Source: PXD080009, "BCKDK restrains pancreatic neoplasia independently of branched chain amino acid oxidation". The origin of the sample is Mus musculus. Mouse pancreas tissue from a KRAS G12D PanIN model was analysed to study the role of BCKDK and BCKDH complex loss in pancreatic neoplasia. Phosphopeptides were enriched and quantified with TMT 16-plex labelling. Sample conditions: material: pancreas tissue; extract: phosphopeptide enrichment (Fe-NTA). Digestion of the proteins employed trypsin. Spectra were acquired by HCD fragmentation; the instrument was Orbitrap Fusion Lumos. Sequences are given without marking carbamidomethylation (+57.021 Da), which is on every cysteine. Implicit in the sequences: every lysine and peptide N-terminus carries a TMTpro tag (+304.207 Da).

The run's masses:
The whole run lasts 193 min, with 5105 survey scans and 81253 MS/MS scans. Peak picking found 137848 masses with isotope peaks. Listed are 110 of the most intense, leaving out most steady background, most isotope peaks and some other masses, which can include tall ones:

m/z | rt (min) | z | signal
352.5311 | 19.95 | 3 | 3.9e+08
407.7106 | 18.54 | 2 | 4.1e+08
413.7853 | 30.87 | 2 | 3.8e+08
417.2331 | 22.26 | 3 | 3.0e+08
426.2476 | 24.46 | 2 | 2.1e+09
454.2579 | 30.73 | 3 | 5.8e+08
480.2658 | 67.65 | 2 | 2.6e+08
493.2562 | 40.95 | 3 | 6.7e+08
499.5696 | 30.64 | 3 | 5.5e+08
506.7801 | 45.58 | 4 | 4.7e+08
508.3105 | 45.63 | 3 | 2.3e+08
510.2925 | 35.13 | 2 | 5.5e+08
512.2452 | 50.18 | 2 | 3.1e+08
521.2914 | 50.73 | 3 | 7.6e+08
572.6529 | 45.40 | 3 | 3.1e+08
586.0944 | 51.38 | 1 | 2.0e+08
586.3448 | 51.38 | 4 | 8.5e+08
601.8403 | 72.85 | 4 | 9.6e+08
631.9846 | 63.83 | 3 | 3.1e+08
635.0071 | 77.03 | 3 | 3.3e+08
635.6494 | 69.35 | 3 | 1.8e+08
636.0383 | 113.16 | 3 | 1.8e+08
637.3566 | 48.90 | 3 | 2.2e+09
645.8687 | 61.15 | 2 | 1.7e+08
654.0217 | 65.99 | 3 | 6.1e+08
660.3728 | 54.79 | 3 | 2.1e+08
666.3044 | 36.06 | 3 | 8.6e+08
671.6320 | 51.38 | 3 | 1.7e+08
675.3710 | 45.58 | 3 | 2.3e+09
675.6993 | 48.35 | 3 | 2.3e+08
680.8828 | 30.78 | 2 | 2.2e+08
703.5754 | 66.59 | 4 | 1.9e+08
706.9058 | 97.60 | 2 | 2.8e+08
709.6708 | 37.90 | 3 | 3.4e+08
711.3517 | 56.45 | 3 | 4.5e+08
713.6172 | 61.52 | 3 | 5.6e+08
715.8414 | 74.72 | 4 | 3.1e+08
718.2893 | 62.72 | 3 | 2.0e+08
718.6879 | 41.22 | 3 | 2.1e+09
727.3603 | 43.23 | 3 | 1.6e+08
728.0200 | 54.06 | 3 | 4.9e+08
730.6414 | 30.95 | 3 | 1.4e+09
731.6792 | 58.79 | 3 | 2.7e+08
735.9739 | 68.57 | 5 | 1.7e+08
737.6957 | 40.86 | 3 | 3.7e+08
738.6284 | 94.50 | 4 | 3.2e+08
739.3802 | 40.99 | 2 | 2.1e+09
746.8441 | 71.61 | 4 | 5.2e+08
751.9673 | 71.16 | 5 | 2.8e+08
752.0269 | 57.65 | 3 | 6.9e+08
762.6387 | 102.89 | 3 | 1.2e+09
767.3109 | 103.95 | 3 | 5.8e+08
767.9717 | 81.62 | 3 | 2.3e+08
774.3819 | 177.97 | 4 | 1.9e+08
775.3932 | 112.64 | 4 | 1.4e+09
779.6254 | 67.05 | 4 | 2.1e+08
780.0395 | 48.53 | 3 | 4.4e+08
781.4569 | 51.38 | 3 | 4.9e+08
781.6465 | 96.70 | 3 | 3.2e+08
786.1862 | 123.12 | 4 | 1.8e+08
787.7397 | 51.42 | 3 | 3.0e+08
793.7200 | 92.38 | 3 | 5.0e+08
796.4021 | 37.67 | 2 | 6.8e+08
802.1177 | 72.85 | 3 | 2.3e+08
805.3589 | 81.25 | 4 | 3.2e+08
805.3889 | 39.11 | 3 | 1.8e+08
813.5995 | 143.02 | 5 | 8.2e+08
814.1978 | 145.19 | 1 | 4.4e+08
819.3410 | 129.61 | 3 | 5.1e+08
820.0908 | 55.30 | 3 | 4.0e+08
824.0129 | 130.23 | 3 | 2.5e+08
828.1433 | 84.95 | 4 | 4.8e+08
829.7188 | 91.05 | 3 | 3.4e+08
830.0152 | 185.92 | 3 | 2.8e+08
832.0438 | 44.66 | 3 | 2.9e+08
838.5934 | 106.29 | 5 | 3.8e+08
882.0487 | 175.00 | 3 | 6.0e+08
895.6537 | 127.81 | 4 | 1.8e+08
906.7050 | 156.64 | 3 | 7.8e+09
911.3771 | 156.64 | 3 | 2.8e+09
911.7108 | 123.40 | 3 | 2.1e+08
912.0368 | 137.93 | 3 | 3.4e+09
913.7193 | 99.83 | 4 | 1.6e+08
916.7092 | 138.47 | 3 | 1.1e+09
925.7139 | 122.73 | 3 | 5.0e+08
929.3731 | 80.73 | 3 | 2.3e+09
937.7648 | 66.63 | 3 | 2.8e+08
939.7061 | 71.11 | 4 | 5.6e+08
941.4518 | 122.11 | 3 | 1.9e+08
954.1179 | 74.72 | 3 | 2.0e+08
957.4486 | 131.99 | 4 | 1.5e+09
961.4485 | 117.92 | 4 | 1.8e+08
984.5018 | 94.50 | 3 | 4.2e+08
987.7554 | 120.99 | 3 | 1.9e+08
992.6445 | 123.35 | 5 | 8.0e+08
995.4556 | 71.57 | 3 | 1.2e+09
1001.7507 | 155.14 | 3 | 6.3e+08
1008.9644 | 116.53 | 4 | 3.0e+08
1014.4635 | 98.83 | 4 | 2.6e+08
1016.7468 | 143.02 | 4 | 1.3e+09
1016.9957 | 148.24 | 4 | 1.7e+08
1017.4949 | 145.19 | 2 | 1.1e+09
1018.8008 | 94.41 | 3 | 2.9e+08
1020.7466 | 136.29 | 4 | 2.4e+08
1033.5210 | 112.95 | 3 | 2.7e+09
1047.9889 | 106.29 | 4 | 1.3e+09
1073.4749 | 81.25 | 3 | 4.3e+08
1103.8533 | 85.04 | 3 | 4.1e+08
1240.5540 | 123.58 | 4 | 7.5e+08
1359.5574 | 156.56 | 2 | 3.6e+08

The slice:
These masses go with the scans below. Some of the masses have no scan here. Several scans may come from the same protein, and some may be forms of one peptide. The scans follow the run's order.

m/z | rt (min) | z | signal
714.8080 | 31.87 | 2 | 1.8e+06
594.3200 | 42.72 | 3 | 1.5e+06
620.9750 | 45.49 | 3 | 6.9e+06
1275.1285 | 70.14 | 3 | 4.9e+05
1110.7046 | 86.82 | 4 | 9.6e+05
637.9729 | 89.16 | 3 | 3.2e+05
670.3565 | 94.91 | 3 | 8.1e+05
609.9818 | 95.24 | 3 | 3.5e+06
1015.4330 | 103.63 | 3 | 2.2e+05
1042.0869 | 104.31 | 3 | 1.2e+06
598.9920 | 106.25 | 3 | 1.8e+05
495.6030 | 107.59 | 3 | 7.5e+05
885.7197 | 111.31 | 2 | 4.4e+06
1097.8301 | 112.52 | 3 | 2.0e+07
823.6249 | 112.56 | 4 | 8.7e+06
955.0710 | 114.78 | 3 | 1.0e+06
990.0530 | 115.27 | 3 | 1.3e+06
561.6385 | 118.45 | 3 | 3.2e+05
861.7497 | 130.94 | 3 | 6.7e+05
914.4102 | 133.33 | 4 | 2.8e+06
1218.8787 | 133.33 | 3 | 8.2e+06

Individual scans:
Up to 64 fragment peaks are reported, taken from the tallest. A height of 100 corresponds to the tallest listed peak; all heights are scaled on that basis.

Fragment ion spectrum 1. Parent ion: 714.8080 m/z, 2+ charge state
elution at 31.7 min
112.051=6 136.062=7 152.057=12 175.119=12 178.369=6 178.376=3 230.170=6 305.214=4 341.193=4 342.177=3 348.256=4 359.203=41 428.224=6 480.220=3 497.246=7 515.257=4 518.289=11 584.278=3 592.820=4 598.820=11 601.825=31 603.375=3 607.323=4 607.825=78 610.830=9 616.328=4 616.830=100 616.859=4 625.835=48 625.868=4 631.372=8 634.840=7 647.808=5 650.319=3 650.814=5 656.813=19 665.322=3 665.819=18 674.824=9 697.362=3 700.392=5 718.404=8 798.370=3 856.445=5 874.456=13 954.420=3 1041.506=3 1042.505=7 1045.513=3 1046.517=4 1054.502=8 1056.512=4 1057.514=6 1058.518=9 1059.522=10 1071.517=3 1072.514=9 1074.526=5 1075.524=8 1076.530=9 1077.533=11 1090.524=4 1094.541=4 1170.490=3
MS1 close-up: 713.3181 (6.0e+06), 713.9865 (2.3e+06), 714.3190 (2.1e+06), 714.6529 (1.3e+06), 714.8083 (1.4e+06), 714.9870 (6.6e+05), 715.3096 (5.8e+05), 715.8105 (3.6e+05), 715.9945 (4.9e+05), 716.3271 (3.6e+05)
Assigned peaks:
175.119,y(1)
359.203,y(3)
341.193,y(3)-H2O
342.177,y(3)-NH3
428.224,y(4)-H3PO4
515.257,y(5)-H3PO4
518.289,b(3)-H3PO4
631.372,b(4)-H3PO4
718.404,b(5)-H3PO4
798.370,b(5)-H2O
665.819,precursor-H3PO4++
305.214,intact tag
Ranked matches: {"S[+79.9663]GSISSS[+79.9663]PSR": "uncertain, 55%", "SGS[+79.9663]ISSS[+79.9663]PSR": "outside chance, 35%"}
Source protein: Delta(14)-sterol reductase LBR (Lbr, Q3U9G9)

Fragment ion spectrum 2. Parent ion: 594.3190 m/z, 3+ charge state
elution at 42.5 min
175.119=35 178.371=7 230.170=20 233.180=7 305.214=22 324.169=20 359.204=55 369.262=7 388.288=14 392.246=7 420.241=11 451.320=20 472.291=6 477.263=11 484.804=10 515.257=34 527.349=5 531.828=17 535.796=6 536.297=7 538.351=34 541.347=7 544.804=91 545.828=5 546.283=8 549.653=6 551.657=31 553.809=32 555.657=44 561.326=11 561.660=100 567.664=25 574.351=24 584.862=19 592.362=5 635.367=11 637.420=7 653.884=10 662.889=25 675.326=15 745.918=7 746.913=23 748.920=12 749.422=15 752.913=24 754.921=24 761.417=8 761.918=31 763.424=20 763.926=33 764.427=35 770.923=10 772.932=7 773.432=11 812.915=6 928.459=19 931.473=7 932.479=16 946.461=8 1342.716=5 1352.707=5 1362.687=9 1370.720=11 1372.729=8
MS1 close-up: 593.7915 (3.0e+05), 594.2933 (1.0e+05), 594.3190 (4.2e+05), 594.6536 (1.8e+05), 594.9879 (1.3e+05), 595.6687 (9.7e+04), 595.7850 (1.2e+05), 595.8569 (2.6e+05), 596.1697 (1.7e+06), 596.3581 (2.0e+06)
Assigned peaks:
175.119,y(1)
359.204,y(3)
369.262,b(1)++
484.804,b(4)++
541.347,b(5)++
584.862,b(6)++
515.257,y(5)-H3PO4
946.461,y(10)-H3PO4
662.889,b(8)-H3PO4++
561.660,precursor-H3PO4+++
305.214,intact tag
Ranked matches: {"KSGSISSS[+79.9663]PSR": "probable, 90%", "KSGSISS[+79.9663]SPSR": "outside chance, 10%"}
Source protein: Delta(14)-sterol reductase LBR (Lbr, Q3U9G9)

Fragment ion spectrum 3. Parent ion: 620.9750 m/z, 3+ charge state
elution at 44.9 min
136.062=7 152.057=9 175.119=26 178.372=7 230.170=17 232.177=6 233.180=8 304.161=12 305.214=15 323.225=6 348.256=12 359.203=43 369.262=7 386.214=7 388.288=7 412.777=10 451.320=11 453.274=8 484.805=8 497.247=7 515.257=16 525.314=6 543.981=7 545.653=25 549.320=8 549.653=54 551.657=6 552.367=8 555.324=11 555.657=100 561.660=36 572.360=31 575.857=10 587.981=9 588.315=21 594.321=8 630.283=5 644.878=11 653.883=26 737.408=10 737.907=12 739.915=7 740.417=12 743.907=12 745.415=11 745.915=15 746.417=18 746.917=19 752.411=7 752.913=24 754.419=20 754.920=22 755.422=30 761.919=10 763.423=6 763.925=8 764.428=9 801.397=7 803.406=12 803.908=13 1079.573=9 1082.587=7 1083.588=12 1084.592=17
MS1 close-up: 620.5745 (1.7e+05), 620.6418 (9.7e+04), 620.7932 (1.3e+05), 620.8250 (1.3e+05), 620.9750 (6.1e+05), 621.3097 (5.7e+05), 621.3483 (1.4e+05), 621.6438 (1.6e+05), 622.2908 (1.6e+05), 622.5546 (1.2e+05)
Relative to scan 2, this peptide measures about 79.97 Da heavier. Recurring here: that scan's b(1)++, b(4)++, y(1) and y(3).
Assigned peaks:
175.119,y(1)
359.203,y(3)
369.262,b(1)++
412.777,b(2)++
484.805,b(4)++
515.257,y(5)-H3PO4
575.857,b(6)-H3PO4++
588.315,precursor-H3PO4+++
305.214,intact tag
Ranked matches: {"KSGSIS[+79.9663]SS[+79.9663]PSR": "favoured, 75%", "KSGSIS[+79.9663]S[+79.9663]SPSR": "outside chance, 10%"}
Source protein: Delta(14)-sterol reductase LBR (Lbr, Q3U9G9)

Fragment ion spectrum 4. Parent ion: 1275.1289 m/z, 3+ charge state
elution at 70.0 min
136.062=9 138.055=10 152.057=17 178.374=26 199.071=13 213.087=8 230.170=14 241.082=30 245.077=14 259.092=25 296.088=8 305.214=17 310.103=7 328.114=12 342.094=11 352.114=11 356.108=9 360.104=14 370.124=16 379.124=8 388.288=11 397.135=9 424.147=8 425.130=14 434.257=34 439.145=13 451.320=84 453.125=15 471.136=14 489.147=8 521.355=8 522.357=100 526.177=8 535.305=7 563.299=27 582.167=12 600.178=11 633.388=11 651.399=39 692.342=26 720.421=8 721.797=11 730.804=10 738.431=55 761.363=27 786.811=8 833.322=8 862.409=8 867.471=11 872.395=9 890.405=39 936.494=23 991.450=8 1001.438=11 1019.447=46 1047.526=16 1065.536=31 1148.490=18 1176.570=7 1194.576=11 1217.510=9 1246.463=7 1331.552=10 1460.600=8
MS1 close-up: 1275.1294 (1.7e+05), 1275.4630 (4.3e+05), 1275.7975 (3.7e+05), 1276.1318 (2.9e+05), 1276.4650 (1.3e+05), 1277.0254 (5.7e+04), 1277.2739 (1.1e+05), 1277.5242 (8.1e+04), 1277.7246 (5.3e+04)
Assigned peaks:
451.320,y(1)
522.357,y(2)
651.399,y(3)
738.431,y(4)
867.471,y(5)
434.257,b(1)
563.299,b(2)
692.342,b(3)
1246.463,b(7)
633.388,y(3)-H2O
720.421,y(4)-H2O
936.494,y(6)-H3PO4
1065.536,y(7)-H3PO4
1194.576,y(8)-H3PO4
761.363,b(4)-H3PO4
890.405,b(5)-H3PO4
1019.447,b(6)-H3PO4
1148.490,b(7)-H3PO4
535.305,a(2)
241.082,int. EE-H2O
245.077,int. ED
259.092,int. EE
342.094,int. EDD-H2O
360.104,int. EDD
489.147,int. EEDD
305.214,intact tag
Ranked matches: {"EEES[+79.9663]EEES[+79.9663]NEEEEEDDEEES[+79.9663]ESEAK": "secure, 98%"}
Source protein: SWI/SNF-related matrix-associated actin-dependent regulator of chromatin subfamily A member 2 (Smarca2, Q6DIC0)

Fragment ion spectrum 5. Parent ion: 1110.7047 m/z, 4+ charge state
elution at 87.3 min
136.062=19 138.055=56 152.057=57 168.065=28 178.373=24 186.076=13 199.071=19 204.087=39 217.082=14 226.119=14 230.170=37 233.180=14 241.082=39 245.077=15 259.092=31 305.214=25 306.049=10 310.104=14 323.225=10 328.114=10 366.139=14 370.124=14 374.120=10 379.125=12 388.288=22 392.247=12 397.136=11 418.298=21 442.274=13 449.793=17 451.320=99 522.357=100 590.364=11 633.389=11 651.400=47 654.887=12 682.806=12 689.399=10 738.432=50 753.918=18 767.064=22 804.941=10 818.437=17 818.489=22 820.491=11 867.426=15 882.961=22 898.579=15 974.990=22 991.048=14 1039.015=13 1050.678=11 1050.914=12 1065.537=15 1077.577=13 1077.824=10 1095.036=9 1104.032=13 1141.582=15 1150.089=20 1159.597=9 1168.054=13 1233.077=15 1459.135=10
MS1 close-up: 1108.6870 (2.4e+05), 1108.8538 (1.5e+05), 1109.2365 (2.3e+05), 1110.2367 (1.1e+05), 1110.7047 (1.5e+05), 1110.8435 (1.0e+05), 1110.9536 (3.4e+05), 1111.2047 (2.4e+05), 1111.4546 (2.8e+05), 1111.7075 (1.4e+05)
Relative to scan 4, the neutral mass is about 616.42 Da heavier. Shared peaks include that scan's y(1), y(2), y(3) and y(4). Moved by the same mass: that scan's b(1) to 1050.678 (b(4) here).
Assigned peaks:
451.320,y(1)
522.357,y(2)
651.400,y(3)
738.432,y(4)
418.298,b(1)
1050.678,b(4)
590.364,b(5)++
654.887,b(6)++
867.426,b(9)++
633.389,y(3)-H2O
1065.537,y(7)-H3PO4
689.399,b(7)-H3PO4++
753.918,b(8)-H3PO4++
818.437,b(9)-H3PO4++
882.961,b(10)-H3PO4++
374.120,int. EED
305.214,intact tag
Ranked matches: {"IAKEEES[+79.9663]EEES[+79.9663]NEEEEEDDEEES[+79.9663]ESEAK": "probable, 90%"}
Source protein: SWI/SNF-related matrix-associated actin-dependent regulator of chromatin subfamily A member 2 (Smarca2, Q6DIC0)

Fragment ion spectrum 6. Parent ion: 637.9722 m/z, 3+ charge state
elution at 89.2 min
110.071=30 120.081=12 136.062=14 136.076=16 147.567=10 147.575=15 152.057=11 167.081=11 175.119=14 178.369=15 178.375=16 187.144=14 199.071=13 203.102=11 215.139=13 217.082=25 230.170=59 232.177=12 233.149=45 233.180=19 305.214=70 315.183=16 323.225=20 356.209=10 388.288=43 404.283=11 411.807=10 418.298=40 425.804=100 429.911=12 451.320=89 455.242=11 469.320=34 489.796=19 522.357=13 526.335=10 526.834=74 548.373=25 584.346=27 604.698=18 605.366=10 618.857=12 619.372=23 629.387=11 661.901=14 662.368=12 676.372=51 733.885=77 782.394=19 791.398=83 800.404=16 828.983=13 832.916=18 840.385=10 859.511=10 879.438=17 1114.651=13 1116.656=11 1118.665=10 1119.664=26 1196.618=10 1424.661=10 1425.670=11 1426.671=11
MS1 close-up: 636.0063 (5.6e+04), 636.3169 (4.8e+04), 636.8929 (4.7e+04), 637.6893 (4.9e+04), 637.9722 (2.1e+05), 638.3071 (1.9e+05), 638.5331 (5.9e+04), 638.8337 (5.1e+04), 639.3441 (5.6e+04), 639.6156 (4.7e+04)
Assigned peaks:
233.149,y(2)
418.298,b(1)
425.804,b(2)++
469.320,b(3)++
526.834,b(4)++
584.346,b(5)++
840.385,b(9)++
215.139,y(2)-H2O
618.857,b(6)-H3PO4++
676.372,b(7)-H3PO4++
733.885,b(8)-H3PO4++
791.398,b(9)-H3PO4++
305.214,intact tag
Ranked matches: {"LKSDDS[+79.9663]DDDTL": "secure, 98%"}
Source protein: UDP-sugar transporter protein SLC35A5 (Slc35a5, Q921R7)

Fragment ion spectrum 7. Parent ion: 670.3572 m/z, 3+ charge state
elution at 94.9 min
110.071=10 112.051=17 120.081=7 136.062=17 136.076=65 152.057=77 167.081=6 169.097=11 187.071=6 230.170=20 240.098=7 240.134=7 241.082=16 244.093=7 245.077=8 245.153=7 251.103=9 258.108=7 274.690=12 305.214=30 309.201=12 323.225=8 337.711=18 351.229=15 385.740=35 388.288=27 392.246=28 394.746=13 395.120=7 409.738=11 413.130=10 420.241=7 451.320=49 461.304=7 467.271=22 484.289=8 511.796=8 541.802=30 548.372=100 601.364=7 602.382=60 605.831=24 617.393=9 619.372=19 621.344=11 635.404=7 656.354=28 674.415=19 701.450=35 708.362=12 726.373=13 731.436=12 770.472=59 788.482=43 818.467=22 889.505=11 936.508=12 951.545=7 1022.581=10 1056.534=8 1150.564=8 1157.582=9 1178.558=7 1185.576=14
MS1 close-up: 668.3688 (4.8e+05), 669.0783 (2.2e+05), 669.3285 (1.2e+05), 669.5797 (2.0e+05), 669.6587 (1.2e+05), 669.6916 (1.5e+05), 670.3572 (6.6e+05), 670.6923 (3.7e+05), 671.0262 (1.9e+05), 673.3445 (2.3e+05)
Assigned peaks:
451.320,y(1)
548.372,y(2)
274.690,y(2)++
392.246,b(1)
602.382,b(3)
701.450,b(4)
788.482,b(5)
951.545,b(6)
1022.581,b(7)
617.393,y(3)-H3PO4
309.201,y(3)-H3PO4++
674.415,y(4)-H3PO4
337.711,y(4)-H3PO4++
731.436,y(5)-H3PO4
818.467,y(6)-H3PO4
409.738,y(6)-H3PO4++
889.505,y(7)-H3PO4
770.472,b(5)-H2O
461.304,a(2)
251.103,int. SY
136.076,immonium Y
305.214,intact tag
Ranked matches: {"SPLVSYAASGGS[+79.9663]PK": "secure, 98%"}
Source protein: Rho guanine nucleotide exchange factor 26 (Arhgef26, D3YYY8)

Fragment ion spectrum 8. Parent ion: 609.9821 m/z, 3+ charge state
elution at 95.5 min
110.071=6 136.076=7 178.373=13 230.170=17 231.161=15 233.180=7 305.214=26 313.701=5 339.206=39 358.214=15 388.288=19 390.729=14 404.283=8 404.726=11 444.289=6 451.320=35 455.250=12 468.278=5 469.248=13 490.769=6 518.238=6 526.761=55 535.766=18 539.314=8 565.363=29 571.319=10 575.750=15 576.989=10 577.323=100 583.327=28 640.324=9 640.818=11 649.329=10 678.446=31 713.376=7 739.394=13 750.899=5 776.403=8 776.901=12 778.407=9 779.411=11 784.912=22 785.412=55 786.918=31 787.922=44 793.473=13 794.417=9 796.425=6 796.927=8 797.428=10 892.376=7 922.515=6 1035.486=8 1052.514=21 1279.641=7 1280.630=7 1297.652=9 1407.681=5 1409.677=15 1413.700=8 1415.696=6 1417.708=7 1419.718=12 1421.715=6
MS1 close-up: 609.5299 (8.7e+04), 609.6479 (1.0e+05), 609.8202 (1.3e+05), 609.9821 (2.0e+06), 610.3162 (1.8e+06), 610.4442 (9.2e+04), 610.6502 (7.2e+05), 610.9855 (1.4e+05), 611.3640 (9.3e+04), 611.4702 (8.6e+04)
Assigned peaks:
451.320,y(1)
565.363,y(2)
678.446,y(3)
793.473,y(4)
922.515,y(5)
231.161,b(1)++
518.238,b(5)++
575.750,b(6)++
339.206,b(3)-H3PO4++
404.726,b(4)-H3PO4++
469.248,b(5)-H3PO4++
1052.514,b(6)-H3PO4
526.761,b(6)-H3PO4++
1279.641,b(8)-H3PO4
640.324,b(8)-H3PO4++
577.323,precursor-H3PO4+++
305.214,intact tag
Ranked matches: {"RFS[+79.9663]MEDLNK": "secure, 99%"}
Source protein: Cyclin-dependent kinase 18 (Cdk18, Q04899)

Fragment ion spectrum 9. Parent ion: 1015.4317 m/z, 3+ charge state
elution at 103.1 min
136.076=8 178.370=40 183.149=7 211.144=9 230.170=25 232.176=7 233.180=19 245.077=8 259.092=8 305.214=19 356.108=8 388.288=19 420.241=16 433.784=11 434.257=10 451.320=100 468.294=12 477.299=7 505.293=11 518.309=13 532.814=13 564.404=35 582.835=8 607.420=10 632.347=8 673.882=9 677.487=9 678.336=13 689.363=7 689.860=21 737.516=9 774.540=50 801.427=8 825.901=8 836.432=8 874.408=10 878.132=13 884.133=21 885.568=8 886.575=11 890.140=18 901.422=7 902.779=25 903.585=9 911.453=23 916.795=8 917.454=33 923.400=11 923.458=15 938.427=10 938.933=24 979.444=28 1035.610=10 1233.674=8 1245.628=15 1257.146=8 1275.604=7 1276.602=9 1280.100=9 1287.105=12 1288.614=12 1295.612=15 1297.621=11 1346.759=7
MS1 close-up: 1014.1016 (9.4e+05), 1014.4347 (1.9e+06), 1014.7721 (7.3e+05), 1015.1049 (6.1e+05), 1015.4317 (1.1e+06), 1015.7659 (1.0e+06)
Assigned peaks:
607.420,y(2)
1035.610,y(6)
518.309,y(6)++
582.835,y(7)++
420.241,b(1)
678.336,b(4)
979.444,b(6)
1233.674,y(8)-H3PO4
1346.759,y(9)-H3PO4
673.882,y(9)-H3PO4++
305.214,intact tag
Ranked matches: {"DSGNWDTS[+79.9663]GS[+79.9663]ELS[+79.9663]EGELEKR": "outside chance, 35%", "DSGNWDT[+79.9663]S[+79.9663]GSELS[+79.9663]EGELEKR": "outside chance, 20%", "DSGNWDT[+79.9663]SGS[+79.9663]ELS[+79.9663]EGELEKR": "outside chance, 20%"}
Source protein: Pre-mRNA-processing factor 40 homolog A (Prpf40a, Q9R1C7), if the peptide is right

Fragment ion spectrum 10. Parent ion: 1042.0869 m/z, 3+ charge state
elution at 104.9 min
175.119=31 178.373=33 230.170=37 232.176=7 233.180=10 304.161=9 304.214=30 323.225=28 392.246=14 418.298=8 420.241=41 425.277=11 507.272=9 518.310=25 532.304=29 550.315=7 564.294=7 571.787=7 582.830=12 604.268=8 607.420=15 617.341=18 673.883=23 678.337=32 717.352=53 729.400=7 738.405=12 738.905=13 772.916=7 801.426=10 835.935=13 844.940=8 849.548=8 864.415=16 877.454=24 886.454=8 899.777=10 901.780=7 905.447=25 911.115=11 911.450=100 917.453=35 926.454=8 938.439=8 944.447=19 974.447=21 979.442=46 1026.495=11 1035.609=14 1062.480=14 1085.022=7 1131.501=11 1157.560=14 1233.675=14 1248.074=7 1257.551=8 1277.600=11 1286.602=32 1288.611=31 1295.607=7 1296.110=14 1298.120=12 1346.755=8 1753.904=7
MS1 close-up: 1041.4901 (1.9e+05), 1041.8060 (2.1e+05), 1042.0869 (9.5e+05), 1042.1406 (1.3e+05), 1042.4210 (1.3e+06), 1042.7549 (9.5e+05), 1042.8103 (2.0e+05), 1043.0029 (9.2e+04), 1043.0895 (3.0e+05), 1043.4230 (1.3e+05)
Assigned peaks:
175.119,y(1)
607.420,y(2)
304.214,y(2)++
849.548,y(4)
425.277,y(4)++
1035.609,y(6)
518.310,y(6)++
582.830,y(7)++
420.241,b(1)
507.272,b(2)
564.294,b(3)
678.337,b(4)
864.415,b(5)
979.442,b(6)
1233.675,y(8)-H3PO4
617.341,y(8)-H3PO4++
1346.755,y(9)-H3PO4
673.883,y(9)-H3PO4++
738.405,y(10)-H3PO4++
1062.480,b(7)-H3PO4
392.246,a(1)
738.905,y(10)-H3PO4++ iso1
Ranked matches: {"DSGNWDT[+79.9663]S[+79.9663]GS[+79.9663]ELS[+79.9663]EGELEKR": "probable, 95%"}
Source protein: Pre-mRNA-processing factor 40 homolog A (Prpf40a, Q9R1C7)

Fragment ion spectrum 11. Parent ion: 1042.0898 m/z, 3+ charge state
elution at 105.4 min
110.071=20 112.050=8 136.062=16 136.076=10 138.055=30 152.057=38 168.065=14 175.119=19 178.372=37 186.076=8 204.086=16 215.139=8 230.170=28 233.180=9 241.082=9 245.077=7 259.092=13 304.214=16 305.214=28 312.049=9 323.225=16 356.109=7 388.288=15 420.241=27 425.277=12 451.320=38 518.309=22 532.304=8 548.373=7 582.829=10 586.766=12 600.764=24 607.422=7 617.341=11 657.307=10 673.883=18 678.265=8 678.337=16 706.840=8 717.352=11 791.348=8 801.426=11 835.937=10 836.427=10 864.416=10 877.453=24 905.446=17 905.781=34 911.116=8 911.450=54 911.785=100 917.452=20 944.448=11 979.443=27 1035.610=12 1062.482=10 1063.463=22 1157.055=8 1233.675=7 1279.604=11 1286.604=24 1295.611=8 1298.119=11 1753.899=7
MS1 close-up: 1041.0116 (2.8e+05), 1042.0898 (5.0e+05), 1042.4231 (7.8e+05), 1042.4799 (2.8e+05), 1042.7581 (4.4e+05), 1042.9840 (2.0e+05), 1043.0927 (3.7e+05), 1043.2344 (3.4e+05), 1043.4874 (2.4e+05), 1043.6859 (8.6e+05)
Same precursor as scan 10. Shared peaks include scan 10's b(6), y(1), y(2), y(2)++, y(4)++, y(6), y(6)++ and y(7)++.
Assigned peaks:
175.119,y(1)
607.422,y(2)
304.214,y(2)++
425.277,y(4)++
1035.610,y(6)
518.309,y(6)++
582.829,y(7)++
420.241,b(1)
678.337,b(4)
864.416,b(5)
979.443,b(6)
1233.675,y(8)-H3PO4
617.341,y(8)-H3PO4++
673.883,y(9)-H3PO4++
1062.482,b(7)-H3PO4
836.427,a(5)
305.214,intact tag
Ranked matches: {"DSGNWDT[+79.9663]S[+79.9663]GS[+79.9663]ELS[+79.9663]EGELEKR": "probable, 95%"}
Source protein: Pre-mRNA-processing factor 40 homolog A (Prpf40a, Q9R1C7)

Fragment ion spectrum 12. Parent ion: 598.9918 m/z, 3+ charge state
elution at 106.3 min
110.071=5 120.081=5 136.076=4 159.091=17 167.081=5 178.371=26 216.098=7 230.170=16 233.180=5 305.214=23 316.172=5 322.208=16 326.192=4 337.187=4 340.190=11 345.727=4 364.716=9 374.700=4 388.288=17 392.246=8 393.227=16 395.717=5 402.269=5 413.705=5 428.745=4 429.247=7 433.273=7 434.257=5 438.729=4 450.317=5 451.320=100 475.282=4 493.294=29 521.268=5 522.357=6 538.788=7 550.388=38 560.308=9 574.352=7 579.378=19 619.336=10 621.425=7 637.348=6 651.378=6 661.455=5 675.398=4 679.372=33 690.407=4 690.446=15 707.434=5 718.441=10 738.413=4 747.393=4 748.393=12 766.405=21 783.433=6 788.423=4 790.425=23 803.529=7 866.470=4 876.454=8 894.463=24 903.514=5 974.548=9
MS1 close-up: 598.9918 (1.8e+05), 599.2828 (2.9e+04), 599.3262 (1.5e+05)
Assigned peaks:
451.320,y(1)
550.388,y(2)
621.425,y(3)
788.423,y(4)
392.246,b(1)
493.294,b(2)
679.372,b(3)
766.405,b(4)
894.463,b(5)
690.446,y(4)-H3PO4
345.727,y(4)-H3PO4++
803.529,y(5)-H3PO4
402.269,y(5)-H3PO4++
475.282,b(2)-H2O
748.393,b(4)-H2O
876.454,b(5)-H2O
651.378,a(3)
738.413,a(4)
866.470,a(5)
216.098,int. SQ
159.091,immonium W
305.214,intact tag
Ranked matches: {"STWSQLS[+79.9663]AVK": "secure, 99%"}
Source protein: Rho guanine nucleotide exchange factor 26 (Arhgef26, D3YYY8)

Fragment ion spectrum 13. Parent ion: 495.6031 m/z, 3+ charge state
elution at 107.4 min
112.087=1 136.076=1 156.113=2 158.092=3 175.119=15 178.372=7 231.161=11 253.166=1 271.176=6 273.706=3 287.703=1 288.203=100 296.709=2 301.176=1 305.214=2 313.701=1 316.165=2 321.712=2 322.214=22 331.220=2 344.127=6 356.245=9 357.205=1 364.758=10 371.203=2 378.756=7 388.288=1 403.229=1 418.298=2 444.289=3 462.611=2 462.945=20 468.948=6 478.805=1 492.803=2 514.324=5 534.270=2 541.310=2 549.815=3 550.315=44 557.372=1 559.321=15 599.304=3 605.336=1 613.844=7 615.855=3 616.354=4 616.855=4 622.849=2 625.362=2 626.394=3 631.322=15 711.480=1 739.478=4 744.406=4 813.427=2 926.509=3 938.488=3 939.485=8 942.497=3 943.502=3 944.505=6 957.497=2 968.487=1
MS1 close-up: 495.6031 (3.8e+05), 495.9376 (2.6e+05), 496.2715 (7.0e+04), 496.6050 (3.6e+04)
Assigned peaks:
175.119,y(1)
288.203,y(2)
403.229,y(3)
534.270,y(4)
631.322,y(5)
316.165,y(5)++
744.406,y(6)
231.161,b(1)++
287.703,b(2)++
371.203,b(3)++
599.304,b(7)++
158.092,y(1)-NH3
271.176,y(2)-NH3
813.427,y(7)-H3PO4
926.509,y(8)-H3PO4
557.372,b(2)-NH3
322.214,b(3)-H3PO4++
378.756,b(4)-H3PO4++
492.803,b(6)-H3PO4++
550.315,b(7)-H3PO4++
462.945,precursor-H3PO4+++
344.127,int. PMD
112.087,immonium R-NH3
305.214,intact tag
Ranked matches: {"RLS[+79.9663]LPMDIR": "secure, 99%"}
Source protein: Cyclin-dependent kinase 18 (Cdk18, Q04899)

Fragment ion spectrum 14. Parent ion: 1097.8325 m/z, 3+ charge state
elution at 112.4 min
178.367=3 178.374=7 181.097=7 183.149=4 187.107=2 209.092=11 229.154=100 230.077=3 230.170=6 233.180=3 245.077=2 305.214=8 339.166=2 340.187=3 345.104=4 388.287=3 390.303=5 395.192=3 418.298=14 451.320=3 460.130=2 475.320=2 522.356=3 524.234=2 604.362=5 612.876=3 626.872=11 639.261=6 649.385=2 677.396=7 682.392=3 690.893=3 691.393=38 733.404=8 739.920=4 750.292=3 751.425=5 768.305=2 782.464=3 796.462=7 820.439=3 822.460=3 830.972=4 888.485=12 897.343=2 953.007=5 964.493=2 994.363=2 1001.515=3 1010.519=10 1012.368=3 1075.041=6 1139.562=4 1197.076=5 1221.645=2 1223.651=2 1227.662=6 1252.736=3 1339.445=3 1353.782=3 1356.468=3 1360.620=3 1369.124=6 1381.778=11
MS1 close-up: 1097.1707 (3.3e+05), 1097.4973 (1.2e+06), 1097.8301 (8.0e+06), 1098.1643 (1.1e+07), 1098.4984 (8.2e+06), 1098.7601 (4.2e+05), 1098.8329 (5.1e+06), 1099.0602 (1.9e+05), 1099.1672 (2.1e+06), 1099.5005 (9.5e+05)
Assigned peaks:
229.154,y(2)
418.298,b(1)
475.320,b(2)
604.362,b(3)
733.404,b(4)
820.439,b(5)
1252.736,b(6)
626.872,b(6)++
1381.778,b(7)
691.393,b(7)++
739.920,b(8)++
796.462,b(9)++
340.187,y(3)-H2O
682.392,b(7)-H2O++
830.972,b(10)-H3PO4++
888.485,b(11)-H3PO4++
953.007,b(12)-H3PO4++
1010.519,b(13)-H3PO4++
1075.041,b(14)-H3PO4++
1139.562,b(15)-H3PO4++
1197.076,b(16)-H3PO4++
1369.124,b(19)-H3PO4++
390.303,a(1)
1353.782,a(7)
230.077,int. DN
245.077,int. DE
345.104,int. DND
460.130,int. DNDD
649.385,int. ESK
305.214,intact tag
Ranked matches: {"LGEESKEPLS[+79.9663]DEDEEDNDDVEPI": "secure, 99%"}
Source protein: Methylosome subunit pICln (Clns1a, Q923F1)

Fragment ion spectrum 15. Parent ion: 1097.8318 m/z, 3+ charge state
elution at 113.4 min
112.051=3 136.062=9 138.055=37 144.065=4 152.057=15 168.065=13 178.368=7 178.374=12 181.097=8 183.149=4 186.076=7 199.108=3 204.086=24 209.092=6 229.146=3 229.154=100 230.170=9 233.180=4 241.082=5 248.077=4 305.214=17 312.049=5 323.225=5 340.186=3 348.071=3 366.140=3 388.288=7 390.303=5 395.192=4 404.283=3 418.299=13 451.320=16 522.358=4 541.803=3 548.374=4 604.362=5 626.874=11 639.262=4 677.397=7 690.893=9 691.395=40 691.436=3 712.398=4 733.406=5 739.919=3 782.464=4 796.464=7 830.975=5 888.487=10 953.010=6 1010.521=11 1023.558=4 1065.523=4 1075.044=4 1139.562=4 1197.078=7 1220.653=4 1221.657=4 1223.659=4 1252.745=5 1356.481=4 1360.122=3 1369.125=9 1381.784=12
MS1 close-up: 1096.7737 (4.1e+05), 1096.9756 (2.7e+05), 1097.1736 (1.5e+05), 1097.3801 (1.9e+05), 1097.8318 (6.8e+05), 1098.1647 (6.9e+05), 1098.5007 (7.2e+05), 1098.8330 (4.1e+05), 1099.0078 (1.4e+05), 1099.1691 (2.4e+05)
The same precursor as scan 14. Recurring here: that scan's b(4), b(6), b(6)++, b(7), b(7)++, b(8)++, b(9)++ and y(2).
Assigned peaks:
229.154,y(2)
418.299,b(1)
604.362,b(3)
733.406,b(4)
1252.745,b(6)
626.874,b(6)++
1381.784,b(7)
691.395,b(7)++
739.919,b(8)++
796.464,b(9)++
340.186,y(3)-H2O
830.975,b(10)-H3PO4++
888.487,b(11)-H3PO4++
953.010,b(12)-H3PO4++
1010.521,b(13)-H3PO4++
1075.044,b(14)-H3PO4++
1139.562,b(15)-H3PO4++
1197.078,b(16)-H3PO4++
1369.125,b(19)-H3PO4++
390.303,a(1)
305.214,intact tag
Ranked matches: {"LGEESKEPLS[+79.9663]DEDEEDNDDVEPI": "secure, 99%"}
Source protein: Methylosome subunit pICln (Clns1a, Q923F1)

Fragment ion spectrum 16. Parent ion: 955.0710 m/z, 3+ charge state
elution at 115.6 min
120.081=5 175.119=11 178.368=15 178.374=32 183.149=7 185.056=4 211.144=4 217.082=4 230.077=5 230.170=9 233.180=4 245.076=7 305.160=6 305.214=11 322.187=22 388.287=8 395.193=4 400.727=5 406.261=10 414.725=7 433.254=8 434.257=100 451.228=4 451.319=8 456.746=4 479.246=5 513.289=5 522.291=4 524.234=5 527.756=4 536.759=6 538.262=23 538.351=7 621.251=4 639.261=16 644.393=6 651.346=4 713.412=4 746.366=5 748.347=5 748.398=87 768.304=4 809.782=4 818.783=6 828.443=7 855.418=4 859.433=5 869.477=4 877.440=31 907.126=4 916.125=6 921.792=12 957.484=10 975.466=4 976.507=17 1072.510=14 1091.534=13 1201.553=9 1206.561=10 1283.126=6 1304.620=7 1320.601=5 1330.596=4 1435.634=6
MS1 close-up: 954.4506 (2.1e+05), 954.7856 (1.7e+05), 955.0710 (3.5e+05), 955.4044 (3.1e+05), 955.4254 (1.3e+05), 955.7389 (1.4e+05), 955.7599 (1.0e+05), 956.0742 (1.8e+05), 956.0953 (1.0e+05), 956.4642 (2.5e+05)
Assigned peaks:
175.119,y(1)
322.187,y(2)
451.228,y(3)
538.262,y(4)
651.346,y(5)
748.398,y(6)
877.440,y(7)
976.507,y(8)
1091.534,y(9)
1206.561,y(10)
1320.601,y(11)
1435.634,y(12)
434.257,b(1)
644.393,b(3)
305.160,y(2)-NH3
859.433,y(7)-H2O
713.412,b(4)-H3PO4
828.443,b(5)-H3PO4
957.484,b(6)-H3PO4
1072.510,b(7)-H3PO4
1201.553,b(8)-H3PO4
1330.596,b(9)-H3PO4
406.261,a(1)
183.149,int. PL-CO
211.144,int. PL
217.082,int. SE
230.077,int. DN
245.076,int. DE
120.081,immonium F
305.214,intact tag
Ranked matches: {"EPLS[+79.9663]DEDEEDNDDVEPISEFR": "secure, 99%"}
Source protein: Methylosome subunit pICln (Clns1a, Q923F1)

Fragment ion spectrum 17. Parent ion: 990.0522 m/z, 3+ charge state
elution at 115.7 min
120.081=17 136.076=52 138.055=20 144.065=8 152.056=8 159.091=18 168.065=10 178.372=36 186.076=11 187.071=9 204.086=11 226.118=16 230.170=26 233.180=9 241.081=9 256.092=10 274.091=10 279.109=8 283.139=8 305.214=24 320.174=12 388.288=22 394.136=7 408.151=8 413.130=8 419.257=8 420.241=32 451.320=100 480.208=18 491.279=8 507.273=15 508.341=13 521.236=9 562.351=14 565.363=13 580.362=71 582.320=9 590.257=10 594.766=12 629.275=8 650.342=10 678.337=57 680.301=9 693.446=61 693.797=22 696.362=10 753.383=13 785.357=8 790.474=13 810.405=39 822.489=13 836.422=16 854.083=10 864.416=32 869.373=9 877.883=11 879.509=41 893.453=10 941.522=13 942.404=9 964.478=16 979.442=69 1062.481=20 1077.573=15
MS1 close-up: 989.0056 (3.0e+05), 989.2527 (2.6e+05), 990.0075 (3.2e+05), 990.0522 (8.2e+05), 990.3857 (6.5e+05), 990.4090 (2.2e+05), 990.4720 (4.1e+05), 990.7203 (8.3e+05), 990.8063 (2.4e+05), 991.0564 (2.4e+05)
Compared with scan 10, this peptide measures about 156.10 Da lighter. The peaks in common include that scan's b(1), b(2), b(4), b(5) and b(6). Shifted by that mass: that scan's y(2) to 451.320 (y(1) here), y(4) to 693.446 (y(3) here), y(6) to 879.509 (y(5) here).
Assigned peaks:
451.320,y(1)
580.362,y(2)
693.446,y(3)
822.489,y(4)
879.509,y(5)
420.241,b(1)
507.273,b(2)
678.337,b(4)
864.416,b(5)
979.442,b(6)
562.351,y(2)-H2O
1077.573,y(7)-H3PO4
1062.481,b(7)-H3PO4
650.342,a(4)
836.422,a(5)
187.071,int. EG
159.091,immonium W
305.214,intact tag
Ranked matches: {"DSGNWDT[+79.9663]S[+79.9663]GS[+79.9663]ELS[+79.9663]EGELEK": "probable, 95%"}
Source protein: Pre-mRNA-processing factor 40 homolog A (Prpf40a, Q9R1C7)

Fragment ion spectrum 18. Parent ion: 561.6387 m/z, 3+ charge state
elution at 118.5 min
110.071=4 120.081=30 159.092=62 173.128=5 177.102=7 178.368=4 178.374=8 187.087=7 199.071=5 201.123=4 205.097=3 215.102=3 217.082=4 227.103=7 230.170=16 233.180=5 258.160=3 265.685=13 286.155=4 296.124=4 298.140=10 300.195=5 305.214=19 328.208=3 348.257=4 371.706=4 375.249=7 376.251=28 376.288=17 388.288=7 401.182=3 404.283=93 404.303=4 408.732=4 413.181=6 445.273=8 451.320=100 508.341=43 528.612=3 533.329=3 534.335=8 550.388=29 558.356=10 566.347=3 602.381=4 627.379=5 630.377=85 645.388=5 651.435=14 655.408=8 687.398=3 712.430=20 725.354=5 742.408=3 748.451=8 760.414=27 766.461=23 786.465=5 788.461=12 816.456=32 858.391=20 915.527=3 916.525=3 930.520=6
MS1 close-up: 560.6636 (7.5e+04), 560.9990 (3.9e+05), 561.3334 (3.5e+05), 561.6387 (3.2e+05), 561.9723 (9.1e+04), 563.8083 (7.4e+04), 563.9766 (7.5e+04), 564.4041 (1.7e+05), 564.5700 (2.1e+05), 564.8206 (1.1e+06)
Assigned peaks:
451.320,y(1)
508.341,y(2)
655.408,y(3)
328.208,y(3)++
712.430,y(4)
376.251,b(1)
858.391,b(5)
445.273,b(2)-H3PO4
558.356,b(3)-H3PO4
645.388,b(4)-H3PO4
725.354,b(4)-H2O
760.414,b(5)-H3PO4
930.520,b(7)-H3PO4
348.257,a(1)
120.081,immonium F
305.214,intact tag
Ranked matches: {"AS[+79.9663]LSDIGFGK": "probable, 95%"}
Source protein: Cyclin-dependent kinase 18 (Cdk18, Q04899)
Apparently also in the isolation window: VPEWVDTVK, 3+, precursor 561.00. Ions: y(2) 550.388, b(3) 630.377, y(3) 651.435, y(4) 766.461, b(4) 816.456, b(5) 915.527

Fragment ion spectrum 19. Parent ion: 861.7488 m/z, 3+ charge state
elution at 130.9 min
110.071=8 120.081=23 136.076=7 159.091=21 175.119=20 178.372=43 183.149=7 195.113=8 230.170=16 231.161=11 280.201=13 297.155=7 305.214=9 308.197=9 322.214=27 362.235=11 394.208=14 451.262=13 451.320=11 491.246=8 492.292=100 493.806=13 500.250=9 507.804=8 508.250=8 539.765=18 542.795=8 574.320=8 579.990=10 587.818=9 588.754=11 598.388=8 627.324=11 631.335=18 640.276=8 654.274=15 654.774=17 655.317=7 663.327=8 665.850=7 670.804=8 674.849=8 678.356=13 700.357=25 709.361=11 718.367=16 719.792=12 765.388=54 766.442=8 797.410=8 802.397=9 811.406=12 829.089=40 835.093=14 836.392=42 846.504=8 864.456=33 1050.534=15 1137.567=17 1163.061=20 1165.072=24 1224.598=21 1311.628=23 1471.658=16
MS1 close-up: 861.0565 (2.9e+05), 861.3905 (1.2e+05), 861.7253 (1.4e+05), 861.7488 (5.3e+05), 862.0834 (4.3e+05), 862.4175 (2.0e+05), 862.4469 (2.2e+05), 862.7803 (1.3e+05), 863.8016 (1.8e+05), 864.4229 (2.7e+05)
Assigned peaks:
175.119,y(1)
492.292,y(4)
678.356,y(6)
765.388,y(7)
864.456,y(8)
1050.534,y(9)
1137.567,y(10)
1224.598,y(11)
1311.628,y(12)
1471.658,y(13)
231.161,b(1)++
500.250,b(6)++
322.214,b(3)-H3PO4++
451.262,b(6)-H3PO4++
491.246,b(6)-H2O++
507.804,b(7)-H3PO4++
587.818,b(8)-H3PO4++
631.335,b(9)-H3PO4++
674.849,b(10)-H3PO4++
718.367,b(11)-H3PO4++
811.406,b(12)-H3PO4++
829.089,precursor-H3PO4+++
120.081,immonium F
159.091,immonium W
305.214,intact tag
Ranked matches: {"RLS[+79.9663]GSNLCSSSWVSADGFLR": "probable, 90%", "RLSGS[+79.9663]NLCSSSWVSADGFLR": "outside chance, 10%"}
Source protein: Pre-mRNA-processing factor 40 homolog A (Prpf40a, Q9R1C7)

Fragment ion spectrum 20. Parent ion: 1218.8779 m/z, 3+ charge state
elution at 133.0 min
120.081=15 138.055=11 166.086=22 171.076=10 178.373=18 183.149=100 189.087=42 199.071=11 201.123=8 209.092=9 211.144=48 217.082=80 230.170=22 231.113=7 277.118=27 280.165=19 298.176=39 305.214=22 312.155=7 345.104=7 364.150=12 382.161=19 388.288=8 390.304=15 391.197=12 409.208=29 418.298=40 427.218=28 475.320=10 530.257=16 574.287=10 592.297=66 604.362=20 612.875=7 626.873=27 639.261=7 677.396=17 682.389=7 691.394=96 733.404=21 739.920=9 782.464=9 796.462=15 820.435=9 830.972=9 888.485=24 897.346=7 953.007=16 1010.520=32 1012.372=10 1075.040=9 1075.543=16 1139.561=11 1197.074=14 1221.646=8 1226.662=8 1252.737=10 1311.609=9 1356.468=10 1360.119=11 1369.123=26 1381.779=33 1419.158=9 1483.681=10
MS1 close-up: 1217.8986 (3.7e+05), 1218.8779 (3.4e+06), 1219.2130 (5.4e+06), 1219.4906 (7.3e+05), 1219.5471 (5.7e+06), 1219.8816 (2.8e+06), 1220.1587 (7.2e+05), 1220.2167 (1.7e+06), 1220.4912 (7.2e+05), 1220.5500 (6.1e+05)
Against scan 14, this peptide measures about 363.14 Da heavier. The peaks in common include that scan's b(4), b(5), b(6), b(6)++, b(7), b(7)++, b(8)++ and b(9)++. Moved by the same mass: that scan's y(2) to 592.297 (y(5) here).
Assigned peaks:
166.086,y(1)
382.161,y(3)
592.297,y(5)
418.298,b(1)
475.320,b(2)
604.362,b(3)
733.404,b(4)
820.435,b(5)
1252.737,b(6)
626.873,b(6)++
1381.779,b(7)
691.394,b(7)++
739.920,b(8)++
796.462,b(9)++
277.118,y(2)-H2O
364.150,y(3)-H2O
574.287,y(5)-H2O
682.389,b(7)-H2O++
830.972,b(10)-H3PO4++
888.485,b(11)-H3PO4++
953.007,b(12)-H3PO4++
1010.520,b(13)-H3PO4++
1075.040,b(14)-H3PO4++
1139.561,b(15)-H3PO4++
1197.074,b(16)-H3PO4++
1311.609,b(18)-H3PO4++
1369.123,b(19)-H3PO4++
390.304,a(1)
183.149,int. PL-CO
189.087,int. ES-CO
199.071,int. ES-H2O
201.123,int. IS
211.144,int. PL
217.082,int. ES
280.165,int. PIS-H2O
298.176,int. PIS
345.104,int. DND
427.218,int. EPIS
120.081,immonium F
305.214,intact tag
1075.543,b(14)-H3PO4++ iso1
Ranked matches: {"LGEESKEPLS[+79.9663]DEDEEDNDDVEPISEF": "secure, 99%"}
Source protein: Methylosome subunit pICln (Clns1a, Q923F1)

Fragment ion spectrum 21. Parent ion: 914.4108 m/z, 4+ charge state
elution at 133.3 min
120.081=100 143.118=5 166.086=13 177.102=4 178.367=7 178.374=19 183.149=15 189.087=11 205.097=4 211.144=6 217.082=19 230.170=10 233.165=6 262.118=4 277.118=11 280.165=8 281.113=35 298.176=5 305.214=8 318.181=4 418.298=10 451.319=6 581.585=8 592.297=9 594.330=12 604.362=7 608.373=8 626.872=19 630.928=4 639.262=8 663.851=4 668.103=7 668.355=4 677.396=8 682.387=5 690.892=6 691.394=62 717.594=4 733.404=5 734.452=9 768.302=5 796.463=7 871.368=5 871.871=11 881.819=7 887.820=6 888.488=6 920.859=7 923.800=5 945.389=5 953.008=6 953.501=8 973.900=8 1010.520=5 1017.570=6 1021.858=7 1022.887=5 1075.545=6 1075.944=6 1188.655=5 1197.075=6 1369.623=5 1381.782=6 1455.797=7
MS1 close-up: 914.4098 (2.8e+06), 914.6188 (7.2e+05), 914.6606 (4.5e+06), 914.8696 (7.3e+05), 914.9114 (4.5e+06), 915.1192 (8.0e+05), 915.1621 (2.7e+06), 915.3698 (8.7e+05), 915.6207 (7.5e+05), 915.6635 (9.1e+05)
Same neutral mass as scan 20, in a different charge state and at about the same time. Shared peaks include scan 20's b(3), b(4), b(6)++, b(7), b(7)++, b(9)++, y(1) and y(5).
Assigned peaks:
166.086,y(1)
592.297,y(5)
418.298,b(1)
604.362,b(3)
733.404,b(4)
626.872,b(6)++
1381.782,b(7)
691.394,b(7)++
796.463,b(9)++
277.118,y(2)-H2O
682.387,b(7)-H2O++
888.488,b(11)-H3PO4++
953.008,b(12)-H3PO4++
1010.520,b(13)-H3PO4++
1197.075,b(16)-H3PO4++
183.149,int. PL-CO
189.087,int. ES-CO
211.144,int. PL
217.082,int. ES
280.165,int. PIS-H2O
298.176,int. PIS
120.081,immonium F
305.214,intact tag
Ranked matches: {"LGEESKEPLS[+79.9663]DEDEEDNDDVEPISEF": "probable, 90%"}
Source protein: Methylosome subunit pICln (Clns1a, Q923F1)

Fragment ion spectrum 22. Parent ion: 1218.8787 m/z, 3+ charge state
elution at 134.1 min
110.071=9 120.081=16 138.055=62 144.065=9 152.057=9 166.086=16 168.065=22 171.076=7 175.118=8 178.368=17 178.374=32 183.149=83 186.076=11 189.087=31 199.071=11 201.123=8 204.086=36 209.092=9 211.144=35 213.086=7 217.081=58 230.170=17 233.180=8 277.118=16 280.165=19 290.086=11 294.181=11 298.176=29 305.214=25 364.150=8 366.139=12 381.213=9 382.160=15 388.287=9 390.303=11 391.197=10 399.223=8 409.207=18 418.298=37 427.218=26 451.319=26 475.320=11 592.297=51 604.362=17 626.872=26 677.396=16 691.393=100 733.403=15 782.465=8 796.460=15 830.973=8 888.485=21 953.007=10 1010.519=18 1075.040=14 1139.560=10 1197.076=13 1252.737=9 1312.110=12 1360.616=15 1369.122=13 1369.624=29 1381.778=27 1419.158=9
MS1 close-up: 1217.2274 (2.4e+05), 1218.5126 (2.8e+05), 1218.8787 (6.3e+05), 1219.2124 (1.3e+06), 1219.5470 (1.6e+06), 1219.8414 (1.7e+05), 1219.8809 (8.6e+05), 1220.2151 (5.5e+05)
The same neutral mass as scan 21, at another charge. The peaks in common include scan 21's b(3), b(4), b(6)++, b(7), b(7)++, b(9)++, y(1) and y(5).
Assigned peaks:
166.086,y(1)
382.160,y(3)
592.297,y(5)
418.298,b(1)
475.320,b(2)
604.362,b(3)
733.403,b(4)
1252.737,b(6)
626.872,b(6)++
1381.778,b(7)
691.393,b(7)++
796.460,b(9)++
277.118,y(2)-H2O
364.150,y(3)-H2O
830.973,b(10)-H3PO4++
888.485,b(11)-H3PO4++
953.007,b(12)-H3PO4++
1010.519,b(13)-H3PO4++
1075.040,b(14)-H3PO4++
1139.560,b(15)-H3PO4++
1197.076,b(16)-H3PO4++
1369.122,b(19)-H3PO4++
390.303,a(1)
280.165,int. PIS-H2O
298.176,int. PIS
427.218,int. EPIS
120.081,immonium F
305.214,intact tag
1369.624,b(19)-H3PO4++ iso1
Ranked matches: {"LGEESKEPLS[+79.9663]DEDEEDNDDVEPISEF": "secure, 99%"}
Source protein: Methylosome subunit pICln (Clns1a, Q923F1)

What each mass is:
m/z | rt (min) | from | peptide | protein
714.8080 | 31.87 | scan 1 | S[+79.9663]GSISSS[+79.9663]PSR (site uncertain) | Lbr
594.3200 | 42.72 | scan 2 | KSGSISSS[+79.9663]PSR (site uncertain) | Lbr
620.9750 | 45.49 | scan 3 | KSGSIS[+79.9663]SS[+79.9663]PSR (site uncertain) | Lbr
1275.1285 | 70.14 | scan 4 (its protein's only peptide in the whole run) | EEES[+79.9663]EEES[+79.9663]NEEEEEDDEEES[+79.9663]ESEAK | Smarca2 (rests on one peptide)
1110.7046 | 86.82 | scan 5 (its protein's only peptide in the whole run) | IAKEEES[+79.9663]EEES[+79.9663]NEEEEEDDEEES[+79.9663]ESEAK | Smarca2 (rests on one peptide)
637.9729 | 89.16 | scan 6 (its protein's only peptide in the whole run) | LKSDDS[+79.9663]DDDTL | Slc35a5 (rests on one peptide)
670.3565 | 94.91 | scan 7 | SPLVSYAASGGS[+79.9663]PK | Arhgef26
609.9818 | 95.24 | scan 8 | RFS[+79.9663]MEDLNK | Cdk18
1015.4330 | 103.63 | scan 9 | DSGNWDTS[+79.9663]GS[+79.9663]ELS[+79.9663]EGELEKR (only a guess) | Prpf40a, if the peptide is right
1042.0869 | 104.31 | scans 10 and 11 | DSGNWDT[+79.9663]S[+79.9663]GS[+79.9663]ELS[+79.9663]EGELEKR | Prpf40a
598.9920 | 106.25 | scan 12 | STWSQLS[+79.9663]AVK | Arhgef26
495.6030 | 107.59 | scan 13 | RLS[+79.9663]LPMDIR | Cdk18
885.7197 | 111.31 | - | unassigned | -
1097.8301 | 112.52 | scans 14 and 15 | LGEESKEPLS[+79.9663]DEDEEDNDDVEPI | Clns1a
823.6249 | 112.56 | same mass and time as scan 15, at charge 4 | LGEESKEPLS[+79.9663]DEDEEDNDDVEPI | Clns1a
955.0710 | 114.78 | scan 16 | EPLS[+79.9663]DEDEEDNDDVEPISEFR | Clns1a
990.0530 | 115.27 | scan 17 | DSGNWDT[+79.9663]S[+79.9663]GS[+79.9663]ELS[+79.9663]EGELEK | Prpf40a
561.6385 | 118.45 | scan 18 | AS[+79.9663]LSDIGFGK | Cdk18
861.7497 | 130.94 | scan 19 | RLS[+79.9663]GSNLCSSSWVSADGFLR (site uncertain) | Prpf40a
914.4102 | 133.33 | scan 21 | LGEESKEPLS[+79.9663]DEDEEDNDDVEPISEF | Clns1a
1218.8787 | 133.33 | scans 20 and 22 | LGEESKEPLS[+79.9663]DEDEEDNDDVEPISEF | Clns1a

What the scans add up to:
- Scans 1, 2 and 3: 2 peptides of Delta(14)-sterol reductase LBR (Lbr, Q3U9G9). These scans cover residues 64-74 of its 626 residues.
- Scans 4 and 5: 2 peptides of SWI/SNF-related matrix-associated actin-dependent regulator of chromatin subfamily A member 2 (Smarca2, Q6DIC0). These scans cover residues 1493-1520 of its 1577 residues.
- Scans 7 and 12: 2 peptides of Rho guanine nucleotide exchange factor 26 (Arhgef26, D3YYY8). These scans cover residues 112-125 and 414-423 of its 869 residues.
- Scans 8, 13 and 18: 3 peptides of Cyclin-dependent kinase 18 (Cdk18, Q04899). These scans cover residues 64-81 and 108-117 of its 451 residues.
- Scans 10, 11, 17 and 19: 3 peptides of Pre-mRNA-processing factor 40 homolog A (Prpf40a, Q9R1C7). These scans cover residues 32-51 and 922-941 of its 953 residues. Scan 9 may belong here too.
- Scans 14, 15, 16, 20, 21 and 22: 3 peptides of Methylosome subunit pICln (Clns1a, Q923F1). These scans cover residues 91-117 of its 241 residues.